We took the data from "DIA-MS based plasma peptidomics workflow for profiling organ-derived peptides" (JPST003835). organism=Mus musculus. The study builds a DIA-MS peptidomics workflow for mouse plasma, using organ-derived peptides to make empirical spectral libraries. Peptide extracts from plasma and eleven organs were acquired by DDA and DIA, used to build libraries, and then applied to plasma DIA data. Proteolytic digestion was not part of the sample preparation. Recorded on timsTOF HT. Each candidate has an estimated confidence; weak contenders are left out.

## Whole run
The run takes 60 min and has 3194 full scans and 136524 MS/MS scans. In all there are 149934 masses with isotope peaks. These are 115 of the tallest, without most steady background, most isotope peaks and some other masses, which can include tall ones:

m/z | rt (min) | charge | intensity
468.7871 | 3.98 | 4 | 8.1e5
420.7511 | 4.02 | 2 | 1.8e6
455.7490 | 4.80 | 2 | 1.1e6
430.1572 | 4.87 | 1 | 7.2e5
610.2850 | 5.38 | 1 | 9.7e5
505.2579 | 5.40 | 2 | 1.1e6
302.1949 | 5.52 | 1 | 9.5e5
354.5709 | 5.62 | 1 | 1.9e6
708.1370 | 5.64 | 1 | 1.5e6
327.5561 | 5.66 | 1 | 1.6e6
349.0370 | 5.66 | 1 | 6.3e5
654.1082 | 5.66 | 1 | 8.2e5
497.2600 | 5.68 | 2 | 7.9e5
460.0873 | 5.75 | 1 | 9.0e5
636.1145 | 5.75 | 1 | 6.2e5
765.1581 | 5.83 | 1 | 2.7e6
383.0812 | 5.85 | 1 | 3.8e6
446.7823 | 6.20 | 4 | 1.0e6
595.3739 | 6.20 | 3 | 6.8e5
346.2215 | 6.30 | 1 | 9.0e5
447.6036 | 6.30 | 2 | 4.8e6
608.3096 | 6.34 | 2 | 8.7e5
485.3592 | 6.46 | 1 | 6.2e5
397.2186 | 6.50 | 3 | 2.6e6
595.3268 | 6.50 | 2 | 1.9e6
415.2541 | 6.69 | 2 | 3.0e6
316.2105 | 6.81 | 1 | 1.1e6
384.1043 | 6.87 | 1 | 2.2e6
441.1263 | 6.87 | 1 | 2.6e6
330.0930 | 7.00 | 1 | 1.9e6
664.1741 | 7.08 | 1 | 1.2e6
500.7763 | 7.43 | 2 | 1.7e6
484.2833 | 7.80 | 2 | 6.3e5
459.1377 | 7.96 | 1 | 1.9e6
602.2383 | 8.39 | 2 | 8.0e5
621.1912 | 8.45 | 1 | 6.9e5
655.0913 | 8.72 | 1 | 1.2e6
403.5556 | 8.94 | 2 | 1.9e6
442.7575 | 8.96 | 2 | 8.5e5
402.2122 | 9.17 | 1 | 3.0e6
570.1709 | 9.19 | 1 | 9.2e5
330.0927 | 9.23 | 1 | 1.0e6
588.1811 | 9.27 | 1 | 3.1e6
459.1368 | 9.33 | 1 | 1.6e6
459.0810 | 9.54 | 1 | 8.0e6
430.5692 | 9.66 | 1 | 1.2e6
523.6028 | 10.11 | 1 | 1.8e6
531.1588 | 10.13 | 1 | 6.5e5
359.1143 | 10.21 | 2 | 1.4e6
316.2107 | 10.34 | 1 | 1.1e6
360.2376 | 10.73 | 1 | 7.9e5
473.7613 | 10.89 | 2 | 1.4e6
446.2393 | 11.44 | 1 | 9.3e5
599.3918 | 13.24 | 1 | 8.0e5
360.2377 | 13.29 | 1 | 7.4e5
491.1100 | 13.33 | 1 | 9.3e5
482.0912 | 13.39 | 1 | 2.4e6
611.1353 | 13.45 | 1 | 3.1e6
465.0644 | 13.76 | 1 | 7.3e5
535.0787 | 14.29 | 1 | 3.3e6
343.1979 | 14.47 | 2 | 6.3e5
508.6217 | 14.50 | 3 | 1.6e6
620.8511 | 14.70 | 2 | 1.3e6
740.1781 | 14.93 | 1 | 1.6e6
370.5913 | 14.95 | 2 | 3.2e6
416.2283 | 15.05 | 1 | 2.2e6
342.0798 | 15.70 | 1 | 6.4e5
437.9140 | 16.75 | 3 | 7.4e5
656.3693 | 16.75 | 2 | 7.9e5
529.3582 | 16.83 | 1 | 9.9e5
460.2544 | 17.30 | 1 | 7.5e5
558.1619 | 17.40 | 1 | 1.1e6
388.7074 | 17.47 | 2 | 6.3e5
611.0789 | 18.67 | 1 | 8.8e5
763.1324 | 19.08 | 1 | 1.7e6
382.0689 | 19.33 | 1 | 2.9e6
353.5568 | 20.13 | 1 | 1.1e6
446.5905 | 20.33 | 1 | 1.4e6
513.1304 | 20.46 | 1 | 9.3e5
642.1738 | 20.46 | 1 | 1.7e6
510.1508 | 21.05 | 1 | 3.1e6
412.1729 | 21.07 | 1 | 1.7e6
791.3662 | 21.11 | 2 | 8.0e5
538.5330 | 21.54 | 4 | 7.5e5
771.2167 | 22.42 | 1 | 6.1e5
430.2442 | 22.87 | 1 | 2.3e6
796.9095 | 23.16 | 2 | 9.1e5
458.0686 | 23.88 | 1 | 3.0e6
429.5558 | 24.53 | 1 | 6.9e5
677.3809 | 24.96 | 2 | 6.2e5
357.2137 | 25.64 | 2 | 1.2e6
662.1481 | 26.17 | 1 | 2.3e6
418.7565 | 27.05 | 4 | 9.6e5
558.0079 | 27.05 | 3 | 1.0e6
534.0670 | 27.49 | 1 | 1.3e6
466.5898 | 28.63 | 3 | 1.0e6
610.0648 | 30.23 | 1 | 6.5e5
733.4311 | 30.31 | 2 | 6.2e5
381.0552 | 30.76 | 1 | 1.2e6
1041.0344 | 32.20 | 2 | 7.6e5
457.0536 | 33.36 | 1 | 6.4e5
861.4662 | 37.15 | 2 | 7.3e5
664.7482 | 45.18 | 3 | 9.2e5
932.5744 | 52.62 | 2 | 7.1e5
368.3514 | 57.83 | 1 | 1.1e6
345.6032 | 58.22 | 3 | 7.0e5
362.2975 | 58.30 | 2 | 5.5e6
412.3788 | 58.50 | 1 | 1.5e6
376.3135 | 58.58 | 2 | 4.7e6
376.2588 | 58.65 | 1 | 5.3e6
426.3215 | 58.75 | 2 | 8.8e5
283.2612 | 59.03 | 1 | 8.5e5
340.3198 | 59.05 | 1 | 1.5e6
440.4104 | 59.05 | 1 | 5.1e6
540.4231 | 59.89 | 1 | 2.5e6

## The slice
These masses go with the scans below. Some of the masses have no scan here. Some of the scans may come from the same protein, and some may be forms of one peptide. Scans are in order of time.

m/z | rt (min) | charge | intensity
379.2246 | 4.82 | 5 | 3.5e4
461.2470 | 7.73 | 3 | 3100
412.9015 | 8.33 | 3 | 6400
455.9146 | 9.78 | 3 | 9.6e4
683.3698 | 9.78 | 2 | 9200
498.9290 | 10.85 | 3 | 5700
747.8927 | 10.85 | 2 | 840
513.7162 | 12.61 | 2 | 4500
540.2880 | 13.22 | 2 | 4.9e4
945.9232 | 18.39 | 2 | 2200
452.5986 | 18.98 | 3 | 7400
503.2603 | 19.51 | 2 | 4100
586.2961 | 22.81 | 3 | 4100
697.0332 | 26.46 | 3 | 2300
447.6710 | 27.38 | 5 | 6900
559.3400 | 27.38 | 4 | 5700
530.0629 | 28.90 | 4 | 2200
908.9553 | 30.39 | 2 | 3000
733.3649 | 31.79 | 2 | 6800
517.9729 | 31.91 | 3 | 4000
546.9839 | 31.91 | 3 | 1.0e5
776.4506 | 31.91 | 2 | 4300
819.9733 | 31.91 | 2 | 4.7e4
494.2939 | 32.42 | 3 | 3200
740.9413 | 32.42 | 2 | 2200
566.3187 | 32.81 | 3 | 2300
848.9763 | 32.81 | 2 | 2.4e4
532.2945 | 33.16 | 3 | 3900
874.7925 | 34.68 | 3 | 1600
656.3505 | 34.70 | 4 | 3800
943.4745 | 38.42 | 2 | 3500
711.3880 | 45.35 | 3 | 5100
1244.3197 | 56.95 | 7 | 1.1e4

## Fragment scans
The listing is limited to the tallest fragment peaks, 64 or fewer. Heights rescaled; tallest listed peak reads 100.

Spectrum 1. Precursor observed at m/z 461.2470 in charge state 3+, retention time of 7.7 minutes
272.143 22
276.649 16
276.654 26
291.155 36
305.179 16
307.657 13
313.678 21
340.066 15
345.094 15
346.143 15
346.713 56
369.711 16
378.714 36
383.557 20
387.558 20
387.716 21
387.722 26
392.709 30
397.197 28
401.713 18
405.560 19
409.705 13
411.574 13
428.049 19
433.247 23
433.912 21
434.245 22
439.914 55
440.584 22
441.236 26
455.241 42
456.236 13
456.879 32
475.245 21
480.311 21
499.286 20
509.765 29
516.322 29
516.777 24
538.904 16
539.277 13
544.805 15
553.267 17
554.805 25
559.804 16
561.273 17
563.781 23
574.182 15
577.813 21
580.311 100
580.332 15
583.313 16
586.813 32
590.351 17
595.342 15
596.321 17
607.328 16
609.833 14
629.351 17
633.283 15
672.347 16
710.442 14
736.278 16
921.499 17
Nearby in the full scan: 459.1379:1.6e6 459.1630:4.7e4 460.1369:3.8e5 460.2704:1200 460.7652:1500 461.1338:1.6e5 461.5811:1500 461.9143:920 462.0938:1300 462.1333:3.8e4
Explained peaks:
y3 305.18
y4 433.25
y5 580.31
b4 561.27
b7++ 401.71
b8++ 475.25
b9++ 539.28
y10-NH3++ 544.81
b4-H2O++ 272.14
b5-H2O++ 307.66
b7-H2O++ 392.71
p-CH4SO+++ 439.91
p-H2O+++ 455.24
Sequence: EM[+15.9949]RKAGIFQSAK 80%

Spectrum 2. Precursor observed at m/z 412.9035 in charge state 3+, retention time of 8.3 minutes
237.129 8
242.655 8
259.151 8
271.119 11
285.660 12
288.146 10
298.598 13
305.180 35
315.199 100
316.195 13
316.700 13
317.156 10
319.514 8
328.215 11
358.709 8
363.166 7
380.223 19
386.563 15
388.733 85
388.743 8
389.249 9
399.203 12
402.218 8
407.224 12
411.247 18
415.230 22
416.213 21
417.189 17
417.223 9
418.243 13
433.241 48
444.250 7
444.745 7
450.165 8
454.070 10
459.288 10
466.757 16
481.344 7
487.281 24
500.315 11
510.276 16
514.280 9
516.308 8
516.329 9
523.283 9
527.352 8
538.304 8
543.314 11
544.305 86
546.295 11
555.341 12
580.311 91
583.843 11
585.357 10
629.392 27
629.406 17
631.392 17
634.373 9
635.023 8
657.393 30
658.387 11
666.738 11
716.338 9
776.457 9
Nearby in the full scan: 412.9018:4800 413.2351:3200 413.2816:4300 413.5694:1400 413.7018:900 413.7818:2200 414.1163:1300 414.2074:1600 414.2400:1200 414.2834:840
Explained peaks:
y3 305.18
y4 433.24
y5 580.31
b2 288.15
b4 487.28
b5 544.31
b6 657.39
b8++ 466.76
b9++ 510.28
y4-H2O 415.23
y4-NH3 416.21
y8-H2O++ 402.22
b2-NH3 271.12
a4 459.29
a5 516.31
a6 629.39
p-NH3+++ 407.22
int. FQS 363.17
Sequence: MRKAGIFQSAK 99%

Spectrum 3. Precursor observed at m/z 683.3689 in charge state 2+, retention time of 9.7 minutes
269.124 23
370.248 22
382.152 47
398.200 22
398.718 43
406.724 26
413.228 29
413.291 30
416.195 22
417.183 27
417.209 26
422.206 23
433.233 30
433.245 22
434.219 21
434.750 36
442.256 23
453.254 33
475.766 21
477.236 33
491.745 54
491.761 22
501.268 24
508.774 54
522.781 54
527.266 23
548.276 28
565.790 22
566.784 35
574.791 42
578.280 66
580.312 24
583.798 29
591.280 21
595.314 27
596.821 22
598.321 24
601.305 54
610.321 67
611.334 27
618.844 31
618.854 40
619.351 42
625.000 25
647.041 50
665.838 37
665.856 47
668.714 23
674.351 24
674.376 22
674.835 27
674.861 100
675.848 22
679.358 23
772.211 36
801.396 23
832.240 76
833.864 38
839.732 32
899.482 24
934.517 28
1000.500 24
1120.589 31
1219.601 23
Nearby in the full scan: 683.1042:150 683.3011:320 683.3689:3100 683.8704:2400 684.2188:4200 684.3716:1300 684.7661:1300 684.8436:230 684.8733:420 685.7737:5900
Compared with scan 2, the neutral mass is about 129.03 Da heavier. Shared peaks include scan 2's y4 and y5. Shifted by that mass, divided by the ion's charge: that scan's b2 to 417.18 (b3 here), b9++ to 574.79 (b10++ here).
Explained peaks:
y4 433.25
y5 580.31
y11++ 618.84
b3 417.18
b10++ 574.79
b11++ 610.32
b4-H2O 527.27
b5-H2O 598.32
b10-H2O++ 565.79
b11-H2O++ 601.31
p-H2O++ 674.38
p-NH3++ 674.86
y11++ M+1 619.35
Sequence: EMRKAGIFQSAK 99%

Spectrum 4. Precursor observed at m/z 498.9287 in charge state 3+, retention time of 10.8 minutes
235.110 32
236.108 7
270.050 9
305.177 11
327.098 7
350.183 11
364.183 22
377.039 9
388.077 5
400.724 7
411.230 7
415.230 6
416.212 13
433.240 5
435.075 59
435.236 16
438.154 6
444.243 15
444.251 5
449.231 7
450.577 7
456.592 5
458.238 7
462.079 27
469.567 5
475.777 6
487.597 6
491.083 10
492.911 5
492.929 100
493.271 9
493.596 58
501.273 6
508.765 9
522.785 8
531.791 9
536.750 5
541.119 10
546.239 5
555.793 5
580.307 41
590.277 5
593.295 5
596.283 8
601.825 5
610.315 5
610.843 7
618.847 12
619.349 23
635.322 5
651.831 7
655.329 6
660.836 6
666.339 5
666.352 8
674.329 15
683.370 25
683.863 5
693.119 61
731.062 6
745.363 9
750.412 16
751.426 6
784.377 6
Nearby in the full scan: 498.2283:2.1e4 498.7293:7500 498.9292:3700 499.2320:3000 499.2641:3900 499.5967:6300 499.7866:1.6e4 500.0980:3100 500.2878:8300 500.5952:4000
Relative to scan 3, the neutral mass is about 129.04 Da heavier. Shared peaks include that scan's y4, y5 and y11++.
Explained peaks:
y3 305.18
y4 433.24
y5 580.31
y7 750.41
y8++ 411.23
y11++ 618.85
y12++ 683.37
b4 546.24
b5 674.33
b6 745.36
b8++ 458.24
y4-H2O 415.23
y4-NH3 416.21
b6-H2O++ 364.18
b7-H2O 784.38
b8-H2O++ 449.23
p-H2O+++ 492.93
Sequence: EEMRKAGIFQSAK 99%

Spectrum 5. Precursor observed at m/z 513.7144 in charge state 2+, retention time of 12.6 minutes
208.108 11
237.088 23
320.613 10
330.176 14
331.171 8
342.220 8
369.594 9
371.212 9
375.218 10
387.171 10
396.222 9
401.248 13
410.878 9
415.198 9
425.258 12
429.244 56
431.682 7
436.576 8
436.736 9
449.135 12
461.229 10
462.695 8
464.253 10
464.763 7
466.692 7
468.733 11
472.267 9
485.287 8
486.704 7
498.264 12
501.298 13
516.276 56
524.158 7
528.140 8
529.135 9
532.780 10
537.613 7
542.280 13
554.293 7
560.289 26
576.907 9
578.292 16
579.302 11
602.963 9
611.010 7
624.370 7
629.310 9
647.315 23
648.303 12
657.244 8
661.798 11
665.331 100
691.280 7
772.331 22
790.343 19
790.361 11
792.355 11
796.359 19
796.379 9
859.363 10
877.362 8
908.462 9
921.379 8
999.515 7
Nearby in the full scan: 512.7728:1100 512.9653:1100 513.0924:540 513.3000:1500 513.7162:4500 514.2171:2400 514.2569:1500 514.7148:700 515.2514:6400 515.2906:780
Explained peaks:
y2 237.09
y4 464.25
y5 578.29
y6 665.33
y7 796.38
b4 449.14
b6 691.28
b7 790.34
b8 877.36
y5-H2O 560.29
y6-H2O 647.32
y6-NH3 648.30
b7-H2O 772.33
b8-H2O 859.36
int. SNK 330.18
int. SNKV 429.24
Sequence: DDMSNKVSM 99%

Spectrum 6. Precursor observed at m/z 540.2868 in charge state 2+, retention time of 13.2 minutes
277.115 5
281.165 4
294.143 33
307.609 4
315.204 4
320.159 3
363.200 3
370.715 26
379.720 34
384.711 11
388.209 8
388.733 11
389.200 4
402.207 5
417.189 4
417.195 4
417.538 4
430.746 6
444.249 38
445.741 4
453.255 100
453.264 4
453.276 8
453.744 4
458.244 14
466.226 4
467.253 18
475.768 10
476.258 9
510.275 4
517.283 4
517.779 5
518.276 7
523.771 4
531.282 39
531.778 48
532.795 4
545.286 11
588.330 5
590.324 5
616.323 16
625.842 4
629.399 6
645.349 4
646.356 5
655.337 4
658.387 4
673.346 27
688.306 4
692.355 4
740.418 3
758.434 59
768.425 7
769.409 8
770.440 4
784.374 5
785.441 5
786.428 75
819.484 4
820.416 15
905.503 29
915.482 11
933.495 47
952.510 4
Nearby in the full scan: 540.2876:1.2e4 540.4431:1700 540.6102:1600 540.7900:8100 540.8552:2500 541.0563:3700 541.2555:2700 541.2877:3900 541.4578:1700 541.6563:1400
Relative to scan 3, this peptide measures about 286.16 Da lighter. Recurring here: scan 3's b3. Shifted by that mass, divided by the ion's charge: scan 3's y5 to 294.14 (y2 here), y11++ to 475.77 (y8++ here).
Explained peaks:
y2 294.14
y7 819.48
y8++ 475.77
b3 417.19
b4 545.29
b5 616.32
b6 673.35
b7 786.43
b8 933.50
b8++ 467.25
y2-NH3 277.12
y6-NH3 646.36
b6-H2O 655.34
b7-H2O 768.43
b7-NH3 769.41
b7-H2O++ 384.71
b8-H2O 915.48
b8-H2O++ 458.24
a3 389.20
a5 588.33
a6 645.35
a7 758.43
a8 905.50
p-H2O++ 531.28
p-NH3++ 531.78
Sequence: EMRKAGIFQ 99%

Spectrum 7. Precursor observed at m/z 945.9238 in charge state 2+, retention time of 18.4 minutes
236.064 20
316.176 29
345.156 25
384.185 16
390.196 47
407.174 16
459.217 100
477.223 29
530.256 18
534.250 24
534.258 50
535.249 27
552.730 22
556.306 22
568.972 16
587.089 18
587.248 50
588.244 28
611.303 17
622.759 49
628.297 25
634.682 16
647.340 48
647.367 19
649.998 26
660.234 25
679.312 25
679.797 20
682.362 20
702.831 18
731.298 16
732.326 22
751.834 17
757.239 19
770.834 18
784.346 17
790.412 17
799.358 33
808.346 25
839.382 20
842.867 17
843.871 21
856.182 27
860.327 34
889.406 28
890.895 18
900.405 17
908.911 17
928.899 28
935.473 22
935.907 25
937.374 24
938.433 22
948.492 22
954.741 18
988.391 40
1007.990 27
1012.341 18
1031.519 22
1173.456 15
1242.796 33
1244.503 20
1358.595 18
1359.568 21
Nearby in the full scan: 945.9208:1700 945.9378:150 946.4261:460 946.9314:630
Explained peaks:
y5 390.20
y6 477.22
y7 534.25
y8 647.34
y13 1031.52
y20++ 889.41
b5 587.25
b7 731.30
b8 860.33
b9 988.39
b12 1173.46
b13 1244.50
b13++ 622.76
b14++ 679.31
b18++ 808.35
y6-H2O 459.22
b17-H2O++ 770.83
b18-H2O++ 799.36
b19-H2O++ 842.87
Sequence: [+42.0106]-ADRDSGSEQGGAALGSGGSLG 99%

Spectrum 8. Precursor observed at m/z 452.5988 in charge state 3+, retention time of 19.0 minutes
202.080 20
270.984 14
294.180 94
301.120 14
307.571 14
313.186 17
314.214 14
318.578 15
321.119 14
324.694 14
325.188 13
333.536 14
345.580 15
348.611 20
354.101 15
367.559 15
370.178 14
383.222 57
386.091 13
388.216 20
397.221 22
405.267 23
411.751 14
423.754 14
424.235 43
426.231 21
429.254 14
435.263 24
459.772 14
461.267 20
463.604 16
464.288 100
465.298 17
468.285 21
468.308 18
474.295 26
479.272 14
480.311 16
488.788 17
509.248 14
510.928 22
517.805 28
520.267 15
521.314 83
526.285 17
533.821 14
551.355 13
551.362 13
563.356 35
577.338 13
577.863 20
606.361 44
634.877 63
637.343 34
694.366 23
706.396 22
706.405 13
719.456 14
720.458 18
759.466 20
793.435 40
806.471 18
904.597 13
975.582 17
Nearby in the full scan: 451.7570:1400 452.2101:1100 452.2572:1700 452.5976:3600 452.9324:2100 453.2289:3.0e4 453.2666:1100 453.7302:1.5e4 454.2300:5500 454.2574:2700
Explained peaks:
y2 294.18
y4 464.29
y5 563.36
y7 719.46
y10++ 521.31
y11++ 577.86
y12++ 606.36
y13++ 634.88
b3 202.08
b6 509.25
b7 637.34
b8 694.37
b9 793.44
b9++ 397.22
b9-H2O++ 388.22
int. GVVG 313.19
Sequence: SGGLHGKGVVGLFK 99%

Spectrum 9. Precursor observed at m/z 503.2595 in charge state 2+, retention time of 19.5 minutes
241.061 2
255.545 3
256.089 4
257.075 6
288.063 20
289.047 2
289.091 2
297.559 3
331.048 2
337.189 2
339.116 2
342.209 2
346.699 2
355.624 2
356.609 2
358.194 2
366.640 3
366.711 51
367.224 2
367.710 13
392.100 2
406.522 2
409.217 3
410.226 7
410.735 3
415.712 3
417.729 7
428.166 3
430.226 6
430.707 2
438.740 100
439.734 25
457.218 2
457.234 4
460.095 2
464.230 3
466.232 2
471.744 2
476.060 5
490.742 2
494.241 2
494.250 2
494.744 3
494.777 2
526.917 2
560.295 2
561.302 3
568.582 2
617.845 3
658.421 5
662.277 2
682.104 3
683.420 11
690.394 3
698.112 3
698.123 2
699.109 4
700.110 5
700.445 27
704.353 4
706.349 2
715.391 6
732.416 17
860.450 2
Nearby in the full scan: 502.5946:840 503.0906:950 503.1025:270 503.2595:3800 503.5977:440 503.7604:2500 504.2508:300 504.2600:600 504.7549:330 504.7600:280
Explained peaks: no assignments
Sequence: not identified

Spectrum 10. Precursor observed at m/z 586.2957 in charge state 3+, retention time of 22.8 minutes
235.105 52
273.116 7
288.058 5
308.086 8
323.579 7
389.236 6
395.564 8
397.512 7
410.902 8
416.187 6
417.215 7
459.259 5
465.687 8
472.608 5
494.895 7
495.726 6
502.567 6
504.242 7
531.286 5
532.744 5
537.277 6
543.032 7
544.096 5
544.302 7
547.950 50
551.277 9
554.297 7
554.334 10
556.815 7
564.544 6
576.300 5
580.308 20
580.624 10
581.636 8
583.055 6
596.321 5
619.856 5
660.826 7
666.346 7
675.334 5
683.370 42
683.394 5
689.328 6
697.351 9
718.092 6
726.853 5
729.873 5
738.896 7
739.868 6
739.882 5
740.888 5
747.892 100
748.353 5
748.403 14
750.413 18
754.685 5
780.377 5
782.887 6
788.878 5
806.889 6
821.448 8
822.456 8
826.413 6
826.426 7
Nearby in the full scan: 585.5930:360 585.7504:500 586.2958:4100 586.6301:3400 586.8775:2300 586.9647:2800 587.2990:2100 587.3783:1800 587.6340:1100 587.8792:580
Against scan 4, the neutral mass is about 262.10 Da heavier. Shared peaks include scan 4's y5, y7 and y12++.
Explained peaks:
y5 580.31
y7 750.41
y8 821.45
y12++ 683.37
y13++ 747.89
y14+++ 547.95
b8++ 504.24
b9++ 532.74
b12++ 726.85
b8-NH3++ 495.73
a2 235.11
p-NH3+++ 580.62
y8 M+1 822.46
Sequence: DFEEMRKAGIFQSAK 99%

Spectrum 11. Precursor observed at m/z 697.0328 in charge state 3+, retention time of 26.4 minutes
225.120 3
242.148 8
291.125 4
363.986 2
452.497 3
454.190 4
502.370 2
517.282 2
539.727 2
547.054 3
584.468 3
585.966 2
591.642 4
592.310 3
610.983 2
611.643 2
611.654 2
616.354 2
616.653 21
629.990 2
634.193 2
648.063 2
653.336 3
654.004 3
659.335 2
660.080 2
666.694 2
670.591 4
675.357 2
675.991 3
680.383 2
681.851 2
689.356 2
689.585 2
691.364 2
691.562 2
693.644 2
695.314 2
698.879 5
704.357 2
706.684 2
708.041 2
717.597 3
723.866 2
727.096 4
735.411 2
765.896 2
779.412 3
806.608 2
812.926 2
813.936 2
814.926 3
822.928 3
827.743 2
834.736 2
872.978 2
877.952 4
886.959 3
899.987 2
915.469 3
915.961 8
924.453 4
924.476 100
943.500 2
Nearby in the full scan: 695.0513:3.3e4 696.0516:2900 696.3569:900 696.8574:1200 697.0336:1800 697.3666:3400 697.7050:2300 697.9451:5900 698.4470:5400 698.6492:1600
Explained peaks:
y3 291.13
y4 454.19
y16++ 924.48
y16+++ 616.65
y17+++ 659.34
b2 242.15
b12++ 680.38
b15++ 899.99
b16++ 943.50
y16-H2O++ 915.47
y16-NH3++ 915.96
b2-NH3 225.12
p-NH3+++ 691.36
Sequence: IQPQANTSLHRILYYSQG 90%

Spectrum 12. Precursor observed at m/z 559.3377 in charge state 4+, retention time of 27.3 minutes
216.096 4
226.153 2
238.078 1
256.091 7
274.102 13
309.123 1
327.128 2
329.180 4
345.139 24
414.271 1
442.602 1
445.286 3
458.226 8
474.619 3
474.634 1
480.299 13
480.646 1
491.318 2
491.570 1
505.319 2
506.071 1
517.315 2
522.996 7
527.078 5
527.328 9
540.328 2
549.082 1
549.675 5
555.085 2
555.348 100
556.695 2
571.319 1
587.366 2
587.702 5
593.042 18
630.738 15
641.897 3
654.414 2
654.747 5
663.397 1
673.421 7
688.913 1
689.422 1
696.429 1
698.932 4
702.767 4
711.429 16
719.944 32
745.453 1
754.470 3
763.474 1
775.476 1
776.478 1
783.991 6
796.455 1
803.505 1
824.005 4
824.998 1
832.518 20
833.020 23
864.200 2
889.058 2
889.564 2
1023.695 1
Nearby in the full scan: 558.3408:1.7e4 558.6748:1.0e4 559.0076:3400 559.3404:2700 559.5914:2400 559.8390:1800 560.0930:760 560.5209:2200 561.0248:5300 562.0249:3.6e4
Explained peaks:
y12++ 719.94
y12+++ 480.30
y13++ 783.99
y13+++ 523.00
y14++ 832.52
y14+++ 555.35
y15++ 889.06
y15+++ 593.04
y16+++ 630.74
y17+++ 654.41
y18+++ 673.42
y18++++ 505.32
y19++++ 527.08
b3 274.10
b4 345.14
b5 458.23
b8 796.46
y12-NH3++ 711.43
y13-NH3++ 775.48
y14-NH3++ 824.01
b3-H2O 256.09
b4-H2O 327.13
p-NH3++++ 555.09
p+++ 745.45
int. SGA 216.10
int. PK 226.15
int. SGAL 329.18
y19++++ M+1 527.33
y17+++ M+1 654.75
y14++ M+1 833.02
y15++ M+1 889.56
Sequence: [+42.0106]-SSGALLPKPQMRGLLAKRLR 90%

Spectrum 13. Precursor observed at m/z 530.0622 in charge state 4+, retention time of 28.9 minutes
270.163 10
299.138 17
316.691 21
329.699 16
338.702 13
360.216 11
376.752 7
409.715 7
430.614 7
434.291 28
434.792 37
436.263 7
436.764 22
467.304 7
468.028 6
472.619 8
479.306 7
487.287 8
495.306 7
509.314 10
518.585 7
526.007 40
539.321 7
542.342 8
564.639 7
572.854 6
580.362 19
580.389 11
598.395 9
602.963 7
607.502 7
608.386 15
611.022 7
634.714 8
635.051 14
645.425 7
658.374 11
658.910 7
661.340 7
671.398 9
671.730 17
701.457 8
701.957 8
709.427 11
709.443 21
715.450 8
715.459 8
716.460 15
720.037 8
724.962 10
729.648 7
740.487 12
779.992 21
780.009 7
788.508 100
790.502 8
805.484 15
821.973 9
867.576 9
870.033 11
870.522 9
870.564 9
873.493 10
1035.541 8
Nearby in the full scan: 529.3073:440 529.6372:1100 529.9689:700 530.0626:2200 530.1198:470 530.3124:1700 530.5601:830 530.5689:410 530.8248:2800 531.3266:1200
Explained peaks:
y5 598.40
y7 867.58
y7++ 434.29
y13++ 788.51
y13+++ 526.01
y14++ 870.03
y14+++ 580.36
y15+++ 634.71
y13-NH3++ 779.99
int. IRPQ 495.31
y15+++ M+1 635.05
Sequence: SQYYPKLRVDIRPQLLK 90%

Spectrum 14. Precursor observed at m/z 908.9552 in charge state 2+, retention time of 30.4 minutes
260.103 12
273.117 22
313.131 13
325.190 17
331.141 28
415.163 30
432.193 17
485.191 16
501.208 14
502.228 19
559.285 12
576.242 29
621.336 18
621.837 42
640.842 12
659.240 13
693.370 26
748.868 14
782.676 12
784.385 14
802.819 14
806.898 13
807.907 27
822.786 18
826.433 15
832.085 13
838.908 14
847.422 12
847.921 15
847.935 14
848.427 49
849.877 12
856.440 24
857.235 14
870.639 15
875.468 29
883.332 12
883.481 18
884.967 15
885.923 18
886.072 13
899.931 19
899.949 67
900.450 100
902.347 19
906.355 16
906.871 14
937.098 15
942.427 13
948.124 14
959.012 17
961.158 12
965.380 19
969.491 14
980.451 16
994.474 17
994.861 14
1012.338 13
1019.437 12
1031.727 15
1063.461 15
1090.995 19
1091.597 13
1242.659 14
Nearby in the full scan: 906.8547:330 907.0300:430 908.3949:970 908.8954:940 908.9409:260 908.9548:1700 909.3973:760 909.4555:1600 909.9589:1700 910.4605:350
Explained peaks:
y8 875.47
y12++ 621.34
y14++ 693.37
b2 260.10
b3 331.14
b4 432.19
b6 576.24
b10 942.43
b16++ 806.90
b17++ 856.44
y13-H2O++ 640.84
b3-H2O 313.13
b4-NH3 415.16
b5-H2O 501.21
b17-H2O++ 847.42
b17-NH3++ 847.92
p-H2O++ 899.95
p-NH3++ 900.45
Sequence: QMATSGPPTAGGLRWTVS 90%

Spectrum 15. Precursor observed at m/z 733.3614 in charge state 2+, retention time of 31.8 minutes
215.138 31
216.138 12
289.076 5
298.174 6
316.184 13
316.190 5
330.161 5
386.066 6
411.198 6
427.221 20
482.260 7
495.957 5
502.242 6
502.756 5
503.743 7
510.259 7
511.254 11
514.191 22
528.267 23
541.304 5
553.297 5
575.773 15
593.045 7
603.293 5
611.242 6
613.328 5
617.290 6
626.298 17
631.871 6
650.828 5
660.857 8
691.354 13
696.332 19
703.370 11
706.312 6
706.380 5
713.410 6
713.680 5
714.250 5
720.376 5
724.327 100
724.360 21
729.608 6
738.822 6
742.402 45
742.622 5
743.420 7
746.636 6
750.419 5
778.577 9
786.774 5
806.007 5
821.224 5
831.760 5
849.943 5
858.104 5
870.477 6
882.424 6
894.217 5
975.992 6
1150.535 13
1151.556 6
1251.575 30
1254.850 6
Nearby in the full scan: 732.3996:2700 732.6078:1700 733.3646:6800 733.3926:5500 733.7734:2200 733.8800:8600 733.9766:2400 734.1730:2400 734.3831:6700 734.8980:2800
Explained peaks:
y2 215.14
y3 316.18
y7 742.40
b5 514.19
b6 611.24
b7 724.33
b8++ 411.20
b10++ 511.25
b11 1150.54
b11++ 575.77
b12 1251.58
b12++ 626.30
y3-H2O 298.17
y4-H2O 427.22
b7-H2O 706.31
b10-H2O++ 502.24
b12-H2O++ 617.29
a7 696.33
p-H2O++ 724.36
int. PSLET 528.27
Sequence: SHSDSPLPSLETPV 99%

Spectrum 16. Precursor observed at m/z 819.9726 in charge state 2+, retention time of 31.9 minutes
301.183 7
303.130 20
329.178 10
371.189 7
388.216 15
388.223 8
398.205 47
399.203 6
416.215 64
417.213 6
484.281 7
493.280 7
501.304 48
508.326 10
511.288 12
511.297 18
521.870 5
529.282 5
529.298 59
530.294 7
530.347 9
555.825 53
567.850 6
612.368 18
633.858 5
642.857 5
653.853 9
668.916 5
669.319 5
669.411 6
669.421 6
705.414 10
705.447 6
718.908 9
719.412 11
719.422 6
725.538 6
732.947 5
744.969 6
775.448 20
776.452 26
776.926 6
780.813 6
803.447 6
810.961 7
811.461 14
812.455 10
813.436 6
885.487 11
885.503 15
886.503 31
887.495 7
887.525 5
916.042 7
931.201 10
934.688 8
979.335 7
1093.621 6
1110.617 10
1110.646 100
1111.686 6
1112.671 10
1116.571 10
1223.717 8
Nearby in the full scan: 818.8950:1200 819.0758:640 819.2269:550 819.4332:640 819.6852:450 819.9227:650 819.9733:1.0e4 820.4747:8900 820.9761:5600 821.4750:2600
Explained peaks:
y8 885.50
y10 1110.65
y10++ 555.83
y11 1223.72
y11++ 612.37
y12++ 668.92
y14++ 732.95
y15++ 776.45
b4 303.13
b5 416.22
b6 529.30
b11 1110.62
b12++ 633.86
b14++ 718.91
b15++ 775.45
y10-NH3 1093.62
b5-H2O 398.21
b6-H2O 511.29
b13-NH3++ 653.85
a6 501.30
p-H2O++ 810.96
p-NH3++ 811.46
y12++ M+1 669.42
b14++ M+1 719.41
Sequence: SSGALLPKPQMRGLLA 99%

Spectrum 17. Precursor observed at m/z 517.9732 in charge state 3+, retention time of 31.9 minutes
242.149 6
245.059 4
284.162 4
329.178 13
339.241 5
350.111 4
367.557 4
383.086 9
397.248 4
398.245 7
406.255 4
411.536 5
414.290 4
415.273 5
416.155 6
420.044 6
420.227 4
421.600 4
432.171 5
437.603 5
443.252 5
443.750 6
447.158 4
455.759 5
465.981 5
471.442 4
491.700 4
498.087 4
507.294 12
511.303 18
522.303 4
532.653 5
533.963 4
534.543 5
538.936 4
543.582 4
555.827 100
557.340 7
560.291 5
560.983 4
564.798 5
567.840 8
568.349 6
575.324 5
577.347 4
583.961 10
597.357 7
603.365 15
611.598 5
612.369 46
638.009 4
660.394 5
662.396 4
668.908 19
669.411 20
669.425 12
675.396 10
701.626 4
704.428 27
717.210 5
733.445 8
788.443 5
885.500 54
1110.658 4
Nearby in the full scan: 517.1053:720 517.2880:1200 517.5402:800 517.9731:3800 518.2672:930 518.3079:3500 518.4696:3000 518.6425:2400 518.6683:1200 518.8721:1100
Against scan 16, this peptide measures about 87.03 Da lighter. Recurring here: that scan's y8, y10, y10++, y11++ and y12++. Moved by the same mass, divided by the ion's charge: that scan's b5 to 329.18 (b4 here), b14++ to 675.40 (b13++ here).
Explained peaks:
y6 660.39
y7 788.44
y8 885.50
y8++ 443.25
y9++ 507.29
y10 1110.66
y10++ 555.83
y11++ 612.37
y12++ 668.91
y13++ 704.43
b4 329.18
b13++ 675.40
int. GAL 242.15
int. LPK 339.24
y12++ M+1 669.41
Sequence: SGALLPKPQMRGLLA 99%

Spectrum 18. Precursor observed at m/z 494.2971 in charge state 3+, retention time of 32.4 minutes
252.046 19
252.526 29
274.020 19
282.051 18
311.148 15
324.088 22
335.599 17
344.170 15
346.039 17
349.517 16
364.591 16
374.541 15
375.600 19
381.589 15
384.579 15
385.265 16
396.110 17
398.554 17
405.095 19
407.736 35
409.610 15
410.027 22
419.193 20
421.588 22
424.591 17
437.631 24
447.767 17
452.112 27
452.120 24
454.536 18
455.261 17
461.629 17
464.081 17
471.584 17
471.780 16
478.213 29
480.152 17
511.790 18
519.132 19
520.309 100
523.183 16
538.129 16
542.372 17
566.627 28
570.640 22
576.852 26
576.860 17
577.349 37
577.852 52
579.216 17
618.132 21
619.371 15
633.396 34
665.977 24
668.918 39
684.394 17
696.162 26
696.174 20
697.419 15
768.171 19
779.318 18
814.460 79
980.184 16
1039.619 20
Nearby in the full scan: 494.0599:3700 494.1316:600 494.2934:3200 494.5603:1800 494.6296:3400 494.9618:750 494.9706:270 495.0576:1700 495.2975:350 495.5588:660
Compared with scan 17, this peptide measures about 71.03 Da lighter. Moved by the same mass, divided by the ion's charge: scan 17's y8 to 814.46 (y7 here), y8++ to 407.74 (y7++ here), y9++ to 471.78 (y8++ here), y10 to 1039.62 (y9 here), y10++ to 520.31 (y9++ here).
Explained peaks:
y7 814.46
y7++ 407.74
y8++ 471.78
y9 1039.62
y9++ 520.31
y10++ 576.85
y11++ 633.40
y12++ 668.92
y13++ 697.42
y9-NH3++ 511.79
Sequence: SGALLPKPQMRGLL 99%

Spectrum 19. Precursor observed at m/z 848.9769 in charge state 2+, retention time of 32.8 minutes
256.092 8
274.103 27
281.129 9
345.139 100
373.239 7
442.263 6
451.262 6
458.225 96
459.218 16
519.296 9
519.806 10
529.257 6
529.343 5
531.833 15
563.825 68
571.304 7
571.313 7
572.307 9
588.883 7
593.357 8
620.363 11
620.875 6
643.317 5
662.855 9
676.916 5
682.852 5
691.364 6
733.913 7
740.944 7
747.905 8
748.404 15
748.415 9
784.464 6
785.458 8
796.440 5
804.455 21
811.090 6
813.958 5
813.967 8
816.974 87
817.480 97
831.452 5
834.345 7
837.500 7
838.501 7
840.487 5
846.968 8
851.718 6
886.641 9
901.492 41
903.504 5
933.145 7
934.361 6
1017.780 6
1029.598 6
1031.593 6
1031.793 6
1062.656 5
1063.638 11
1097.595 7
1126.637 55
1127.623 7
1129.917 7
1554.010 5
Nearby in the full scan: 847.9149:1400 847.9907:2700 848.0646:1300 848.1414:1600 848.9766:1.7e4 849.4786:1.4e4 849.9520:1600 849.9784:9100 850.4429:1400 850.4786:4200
Relative to scan 12, this peptide measures about 537.38 Da lighter. Recurring here: that scan's b3, b4, b5 and b8. Shifted by that mass, divided by the ion's charge: that scan's y14++ to 563.83 (y10++ here), y15++ to 620.36 (y11++ here).
Explained peaks:
y4 373.24
y5 529.34
y7 804.46
y8 901.49
y9 1029.60
y10 1126.64
y10++ 563.83
y11++ 620.36
y12++ 676.92
y14++ 740.94
y15++ 784.46
b3 274.10
b4 345.14
b5 458.23
b6 571.31
b8 796.44
b12++ 662.86
b13++ 691.36
b14++ 747.91
b3-H2O 256.09
b13-NH3++ 682.85
p-CH4SO++ 816.97
int. PQM[+15.9949]R 529.26
b14++ M+1 748.40
p-CH4SO++ M+1 817.48
Sequence: [+42.0106]-SSGALLPKPQM[+15.9949]RGLLA 99%

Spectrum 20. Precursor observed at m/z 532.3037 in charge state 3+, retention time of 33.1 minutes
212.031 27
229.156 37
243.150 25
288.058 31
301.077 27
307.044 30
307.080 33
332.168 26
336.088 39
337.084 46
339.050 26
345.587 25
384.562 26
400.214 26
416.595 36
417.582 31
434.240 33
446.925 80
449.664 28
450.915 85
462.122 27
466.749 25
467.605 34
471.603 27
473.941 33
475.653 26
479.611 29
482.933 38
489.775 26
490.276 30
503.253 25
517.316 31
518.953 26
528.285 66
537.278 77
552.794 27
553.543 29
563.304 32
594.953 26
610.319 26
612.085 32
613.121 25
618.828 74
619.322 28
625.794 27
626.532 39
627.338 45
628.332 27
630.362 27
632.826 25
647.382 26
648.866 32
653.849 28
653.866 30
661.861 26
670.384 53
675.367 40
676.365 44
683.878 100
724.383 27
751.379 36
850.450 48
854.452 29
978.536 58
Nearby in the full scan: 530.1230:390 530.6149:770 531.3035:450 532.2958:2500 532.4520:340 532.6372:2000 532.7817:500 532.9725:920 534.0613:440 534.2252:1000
Explained peaks:
y2 229.16
b4 400.21
b5 537.28
b7 751.38
b8 850.45
b9 978.54
b9++ 489.78
b10++ 563.30
b11++ 627.34
b12++ 683.88
b6-NH3 619.32
b11-NH3++ 618.83
b12-NH3++ 675.37
int. KFQL 517.32
b9++ M+1 490.28
Sequence: AKEAHVDVKFQLPI 99%

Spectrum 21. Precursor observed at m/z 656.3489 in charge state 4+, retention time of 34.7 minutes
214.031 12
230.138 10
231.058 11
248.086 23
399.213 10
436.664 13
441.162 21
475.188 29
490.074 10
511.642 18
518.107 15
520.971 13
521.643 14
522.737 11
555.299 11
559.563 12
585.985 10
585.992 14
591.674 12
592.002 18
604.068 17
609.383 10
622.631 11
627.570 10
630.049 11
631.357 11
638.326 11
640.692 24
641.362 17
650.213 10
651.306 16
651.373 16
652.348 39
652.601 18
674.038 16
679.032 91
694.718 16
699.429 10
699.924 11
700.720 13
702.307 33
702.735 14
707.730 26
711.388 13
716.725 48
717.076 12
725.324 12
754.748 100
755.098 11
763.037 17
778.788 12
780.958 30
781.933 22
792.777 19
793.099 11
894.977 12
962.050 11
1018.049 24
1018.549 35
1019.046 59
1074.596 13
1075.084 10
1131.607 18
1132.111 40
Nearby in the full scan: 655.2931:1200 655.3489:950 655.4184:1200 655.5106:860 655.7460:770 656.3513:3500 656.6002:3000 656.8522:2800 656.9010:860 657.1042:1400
Explained peaks:
y2 248.09
b13++ 699.43
b14++ 780.96
b14+++ 520.97
b16+++ 591.67
b17+++ 640.69
b18++ 1018.05
b18+++ 679.03
b19++ 1074.60
b19+++ 716.73
b20++ 1131.61
b20+++ 754.75
y2-NH3 231.06
int. PDFDLN 702.31
b13++ M+1 699.92
b18++ M+1 1018.55
b18++ M+2 1019.05
b20++ M+1 1132.11
Sequence: KLAVTRGVTTKELYPDFDLNLND 90%

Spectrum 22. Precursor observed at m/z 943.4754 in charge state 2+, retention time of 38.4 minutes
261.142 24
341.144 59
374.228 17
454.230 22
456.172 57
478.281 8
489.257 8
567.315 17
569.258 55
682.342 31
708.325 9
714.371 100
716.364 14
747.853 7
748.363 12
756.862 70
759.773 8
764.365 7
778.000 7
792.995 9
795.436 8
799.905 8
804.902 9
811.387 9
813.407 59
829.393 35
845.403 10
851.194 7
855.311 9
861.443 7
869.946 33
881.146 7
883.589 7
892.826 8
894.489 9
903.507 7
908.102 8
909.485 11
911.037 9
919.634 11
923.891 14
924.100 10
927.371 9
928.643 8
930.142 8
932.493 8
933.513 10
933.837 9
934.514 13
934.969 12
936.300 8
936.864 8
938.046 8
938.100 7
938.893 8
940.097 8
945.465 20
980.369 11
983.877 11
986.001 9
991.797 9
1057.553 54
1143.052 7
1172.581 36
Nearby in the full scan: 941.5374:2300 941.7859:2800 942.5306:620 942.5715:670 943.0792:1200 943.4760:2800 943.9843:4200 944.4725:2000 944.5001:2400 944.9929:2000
Explained peaks:
y2 261.14
y3 374.23
y4 489.26
y6 714.37
y7 829.39
b6 716.36
b7 845.40
b9 1057.55
b10 1172.58
b13++ 756.86
b14++ 813.41
b15++ 869.95
y7-H2O 811.39
b13-H2O++ 747.85
b14-NH3++ 804.90
b15-NH3++ 861.44
p-NH3++ 934.97
int. DPQ 341.14
int. IDPQ 454.23
int. DPQD 456.17
int. PQDLL 567.32
Sequence: ESIRETEVIDPQDLLE 99%

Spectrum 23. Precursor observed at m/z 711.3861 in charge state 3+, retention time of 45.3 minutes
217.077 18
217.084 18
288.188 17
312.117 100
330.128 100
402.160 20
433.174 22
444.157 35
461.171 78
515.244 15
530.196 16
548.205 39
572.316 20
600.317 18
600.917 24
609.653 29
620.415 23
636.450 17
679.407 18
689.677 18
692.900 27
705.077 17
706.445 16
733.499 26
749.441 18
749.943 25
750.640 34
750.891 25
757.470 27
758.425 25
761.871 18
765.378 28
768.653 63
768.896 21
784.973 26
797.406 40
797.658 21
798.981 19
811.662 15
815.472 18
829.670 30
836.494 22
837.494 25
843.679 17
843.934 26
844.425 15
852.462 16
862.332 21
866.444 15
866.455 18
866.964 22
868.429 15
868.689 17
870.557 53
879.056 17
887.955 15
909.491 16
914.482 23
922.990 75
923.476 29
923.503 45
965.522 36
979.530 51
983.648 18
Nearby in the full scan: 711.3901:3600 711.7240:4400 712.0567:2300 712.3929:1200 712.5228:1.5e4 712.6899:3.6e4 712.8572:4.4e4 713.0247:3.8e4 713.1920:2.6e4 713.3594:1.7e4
Explained peaks:
y3 288.19
y16++ 836.49
b3 330.13
b4 461.17
b5 548.21
b8 862.33
b16++ 866.44
b17++ 922.99
b18++ 979.53
b3-H2O 312.12
b5-H2O 530.20
b17-NH3++ 914.48
a4 433.17
int. PKALPL 620.42
Sequence: [+42.0106]-ATDMSQGELIHPKALPLIVG 90%

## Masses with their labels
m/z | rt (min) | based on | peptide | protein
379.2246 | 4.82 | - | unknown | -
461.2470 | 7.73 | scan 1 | EM[+15.9949]RKAGIFQSAK (uncertain) | Cox6c, if the peptide is right
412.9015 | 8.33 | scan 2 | MRKAGIFQSAK | Cox6c
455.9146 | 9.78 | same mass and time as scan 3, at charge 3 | EMRKAGIFQSAK | Cox6c
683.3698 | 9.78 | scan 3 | EMRKAGIFQSAK | Cox6c
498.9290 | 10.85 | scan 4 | EEMRKAGIFQSAK | Cox6c
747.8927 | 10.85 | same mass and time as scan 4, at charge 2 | EEMRKAGIFQSAK | Cox6c
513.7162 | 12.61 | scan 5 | DDMSNKVSM | Sdc4
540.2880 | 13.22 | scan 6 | EMRKAGIFQ | Cox6c
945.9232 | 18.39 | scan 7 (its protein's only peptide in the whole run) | [+42.0106]-ADRDSGSEQGGAALGSGGSLG | Pura (rests on one peptide)
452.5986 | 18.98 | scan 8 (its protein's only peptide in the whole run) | SGGLHGKGVVGLFK | Sbf1 (rests on one peptide)
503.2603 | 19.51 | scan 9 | unknown | -
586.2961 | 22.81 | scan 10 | DFEEMRKAGIFQSAK | Cox6c
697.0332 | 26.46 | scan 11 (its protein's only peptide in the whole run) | IQPQANTSLHRILYYSQG | Parp4 (rests on one peptide)
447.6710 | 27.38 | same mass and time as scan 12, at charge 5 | [+42.0106]-SSGALLPKPQMRGLLAKRLR | Cox6c
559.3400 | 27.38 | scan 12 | [+42.0106]-SSGALLPKPQMRGLLAKRLR | Cox6c
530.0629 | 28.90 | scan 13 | SQYYPKLRVDIRPQLLK | Hp1bp3
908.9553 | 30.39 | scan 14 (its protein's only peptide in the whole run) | QMATSGPPTAGGLRWTVS | Svip (rests on one peptide)
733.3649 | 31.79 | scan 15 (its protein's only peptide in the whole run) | SHSDSPLPSLETPV | Atp2b4 (rests on one peptide)
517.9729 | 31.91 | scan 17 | SGALLPKPQMRGLLA | Cox6c
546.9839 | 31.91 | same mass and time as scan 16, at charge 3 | SSGALLPKPQMRGLLA | Cox6c
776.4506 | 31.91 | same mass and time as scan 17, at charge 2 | SGALLPKPQMRGLLA | Cox6c
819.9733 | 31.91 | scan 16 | SSGALLPKPQMRGLLA | Cox6c
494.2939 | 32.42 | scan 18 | SGALLPKPQMRGLL | Cox6c
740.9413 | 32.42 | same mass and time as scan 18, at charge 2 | SGALLPKPQMRGLL | Cox6c
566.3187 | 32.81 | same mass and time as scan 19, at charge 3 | [+42.0106]-SSGALLPKPQM[+15.9949]RGLLA | Cox6c
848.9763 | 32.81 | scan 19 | [+42.0106]-SSGALLPKPQM[+15.9949]RGLLA | Cox6c
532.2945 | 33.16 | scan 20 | AKEAHVDVKFQLPI | Sucla2
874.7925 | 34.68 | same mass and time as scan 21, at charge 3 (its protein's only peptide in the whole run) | KLAVTRGVTTKELYPDFDLNLND | Swi5 (rests on one peptide)
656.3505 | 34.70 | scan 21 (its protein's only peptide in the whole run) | KLAVTRGVTTKELYPDFDLNLND | Swi5 (rests on one peptide)
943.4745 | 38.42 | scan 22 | ESIRETEVIDPQDLLE | Sdc4
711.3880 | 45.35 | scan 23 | [+42.0106]-ATDMSQGELIHPKALPLIVG | Hp1bp3
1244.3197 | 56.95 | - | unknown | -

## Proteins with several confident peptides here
- Scans 2, 3, 4, 6, 10, 12, 16, 17, 18 and 19: 9 peptides of Cytochrome c oxidase subunit 6C (Cox6c, Q9CPQ1). These scans cover residues 2-21 and 62-76 of its 76 residues. Scan 1 may belong here too.
- Scans 5 and 22: 2 peptides of Syndecan-4 (Sdc4, O35988). These scans cover residues 24-39 and 123-131 of its 198 residues.
- Scans 13 and 23: 2 peptides of Heterochromatin protein 1-binding protein 3 (Hp1bp3, Q3TEA8). These scans cover residues 2-21 and 286-302 of its 554 residues.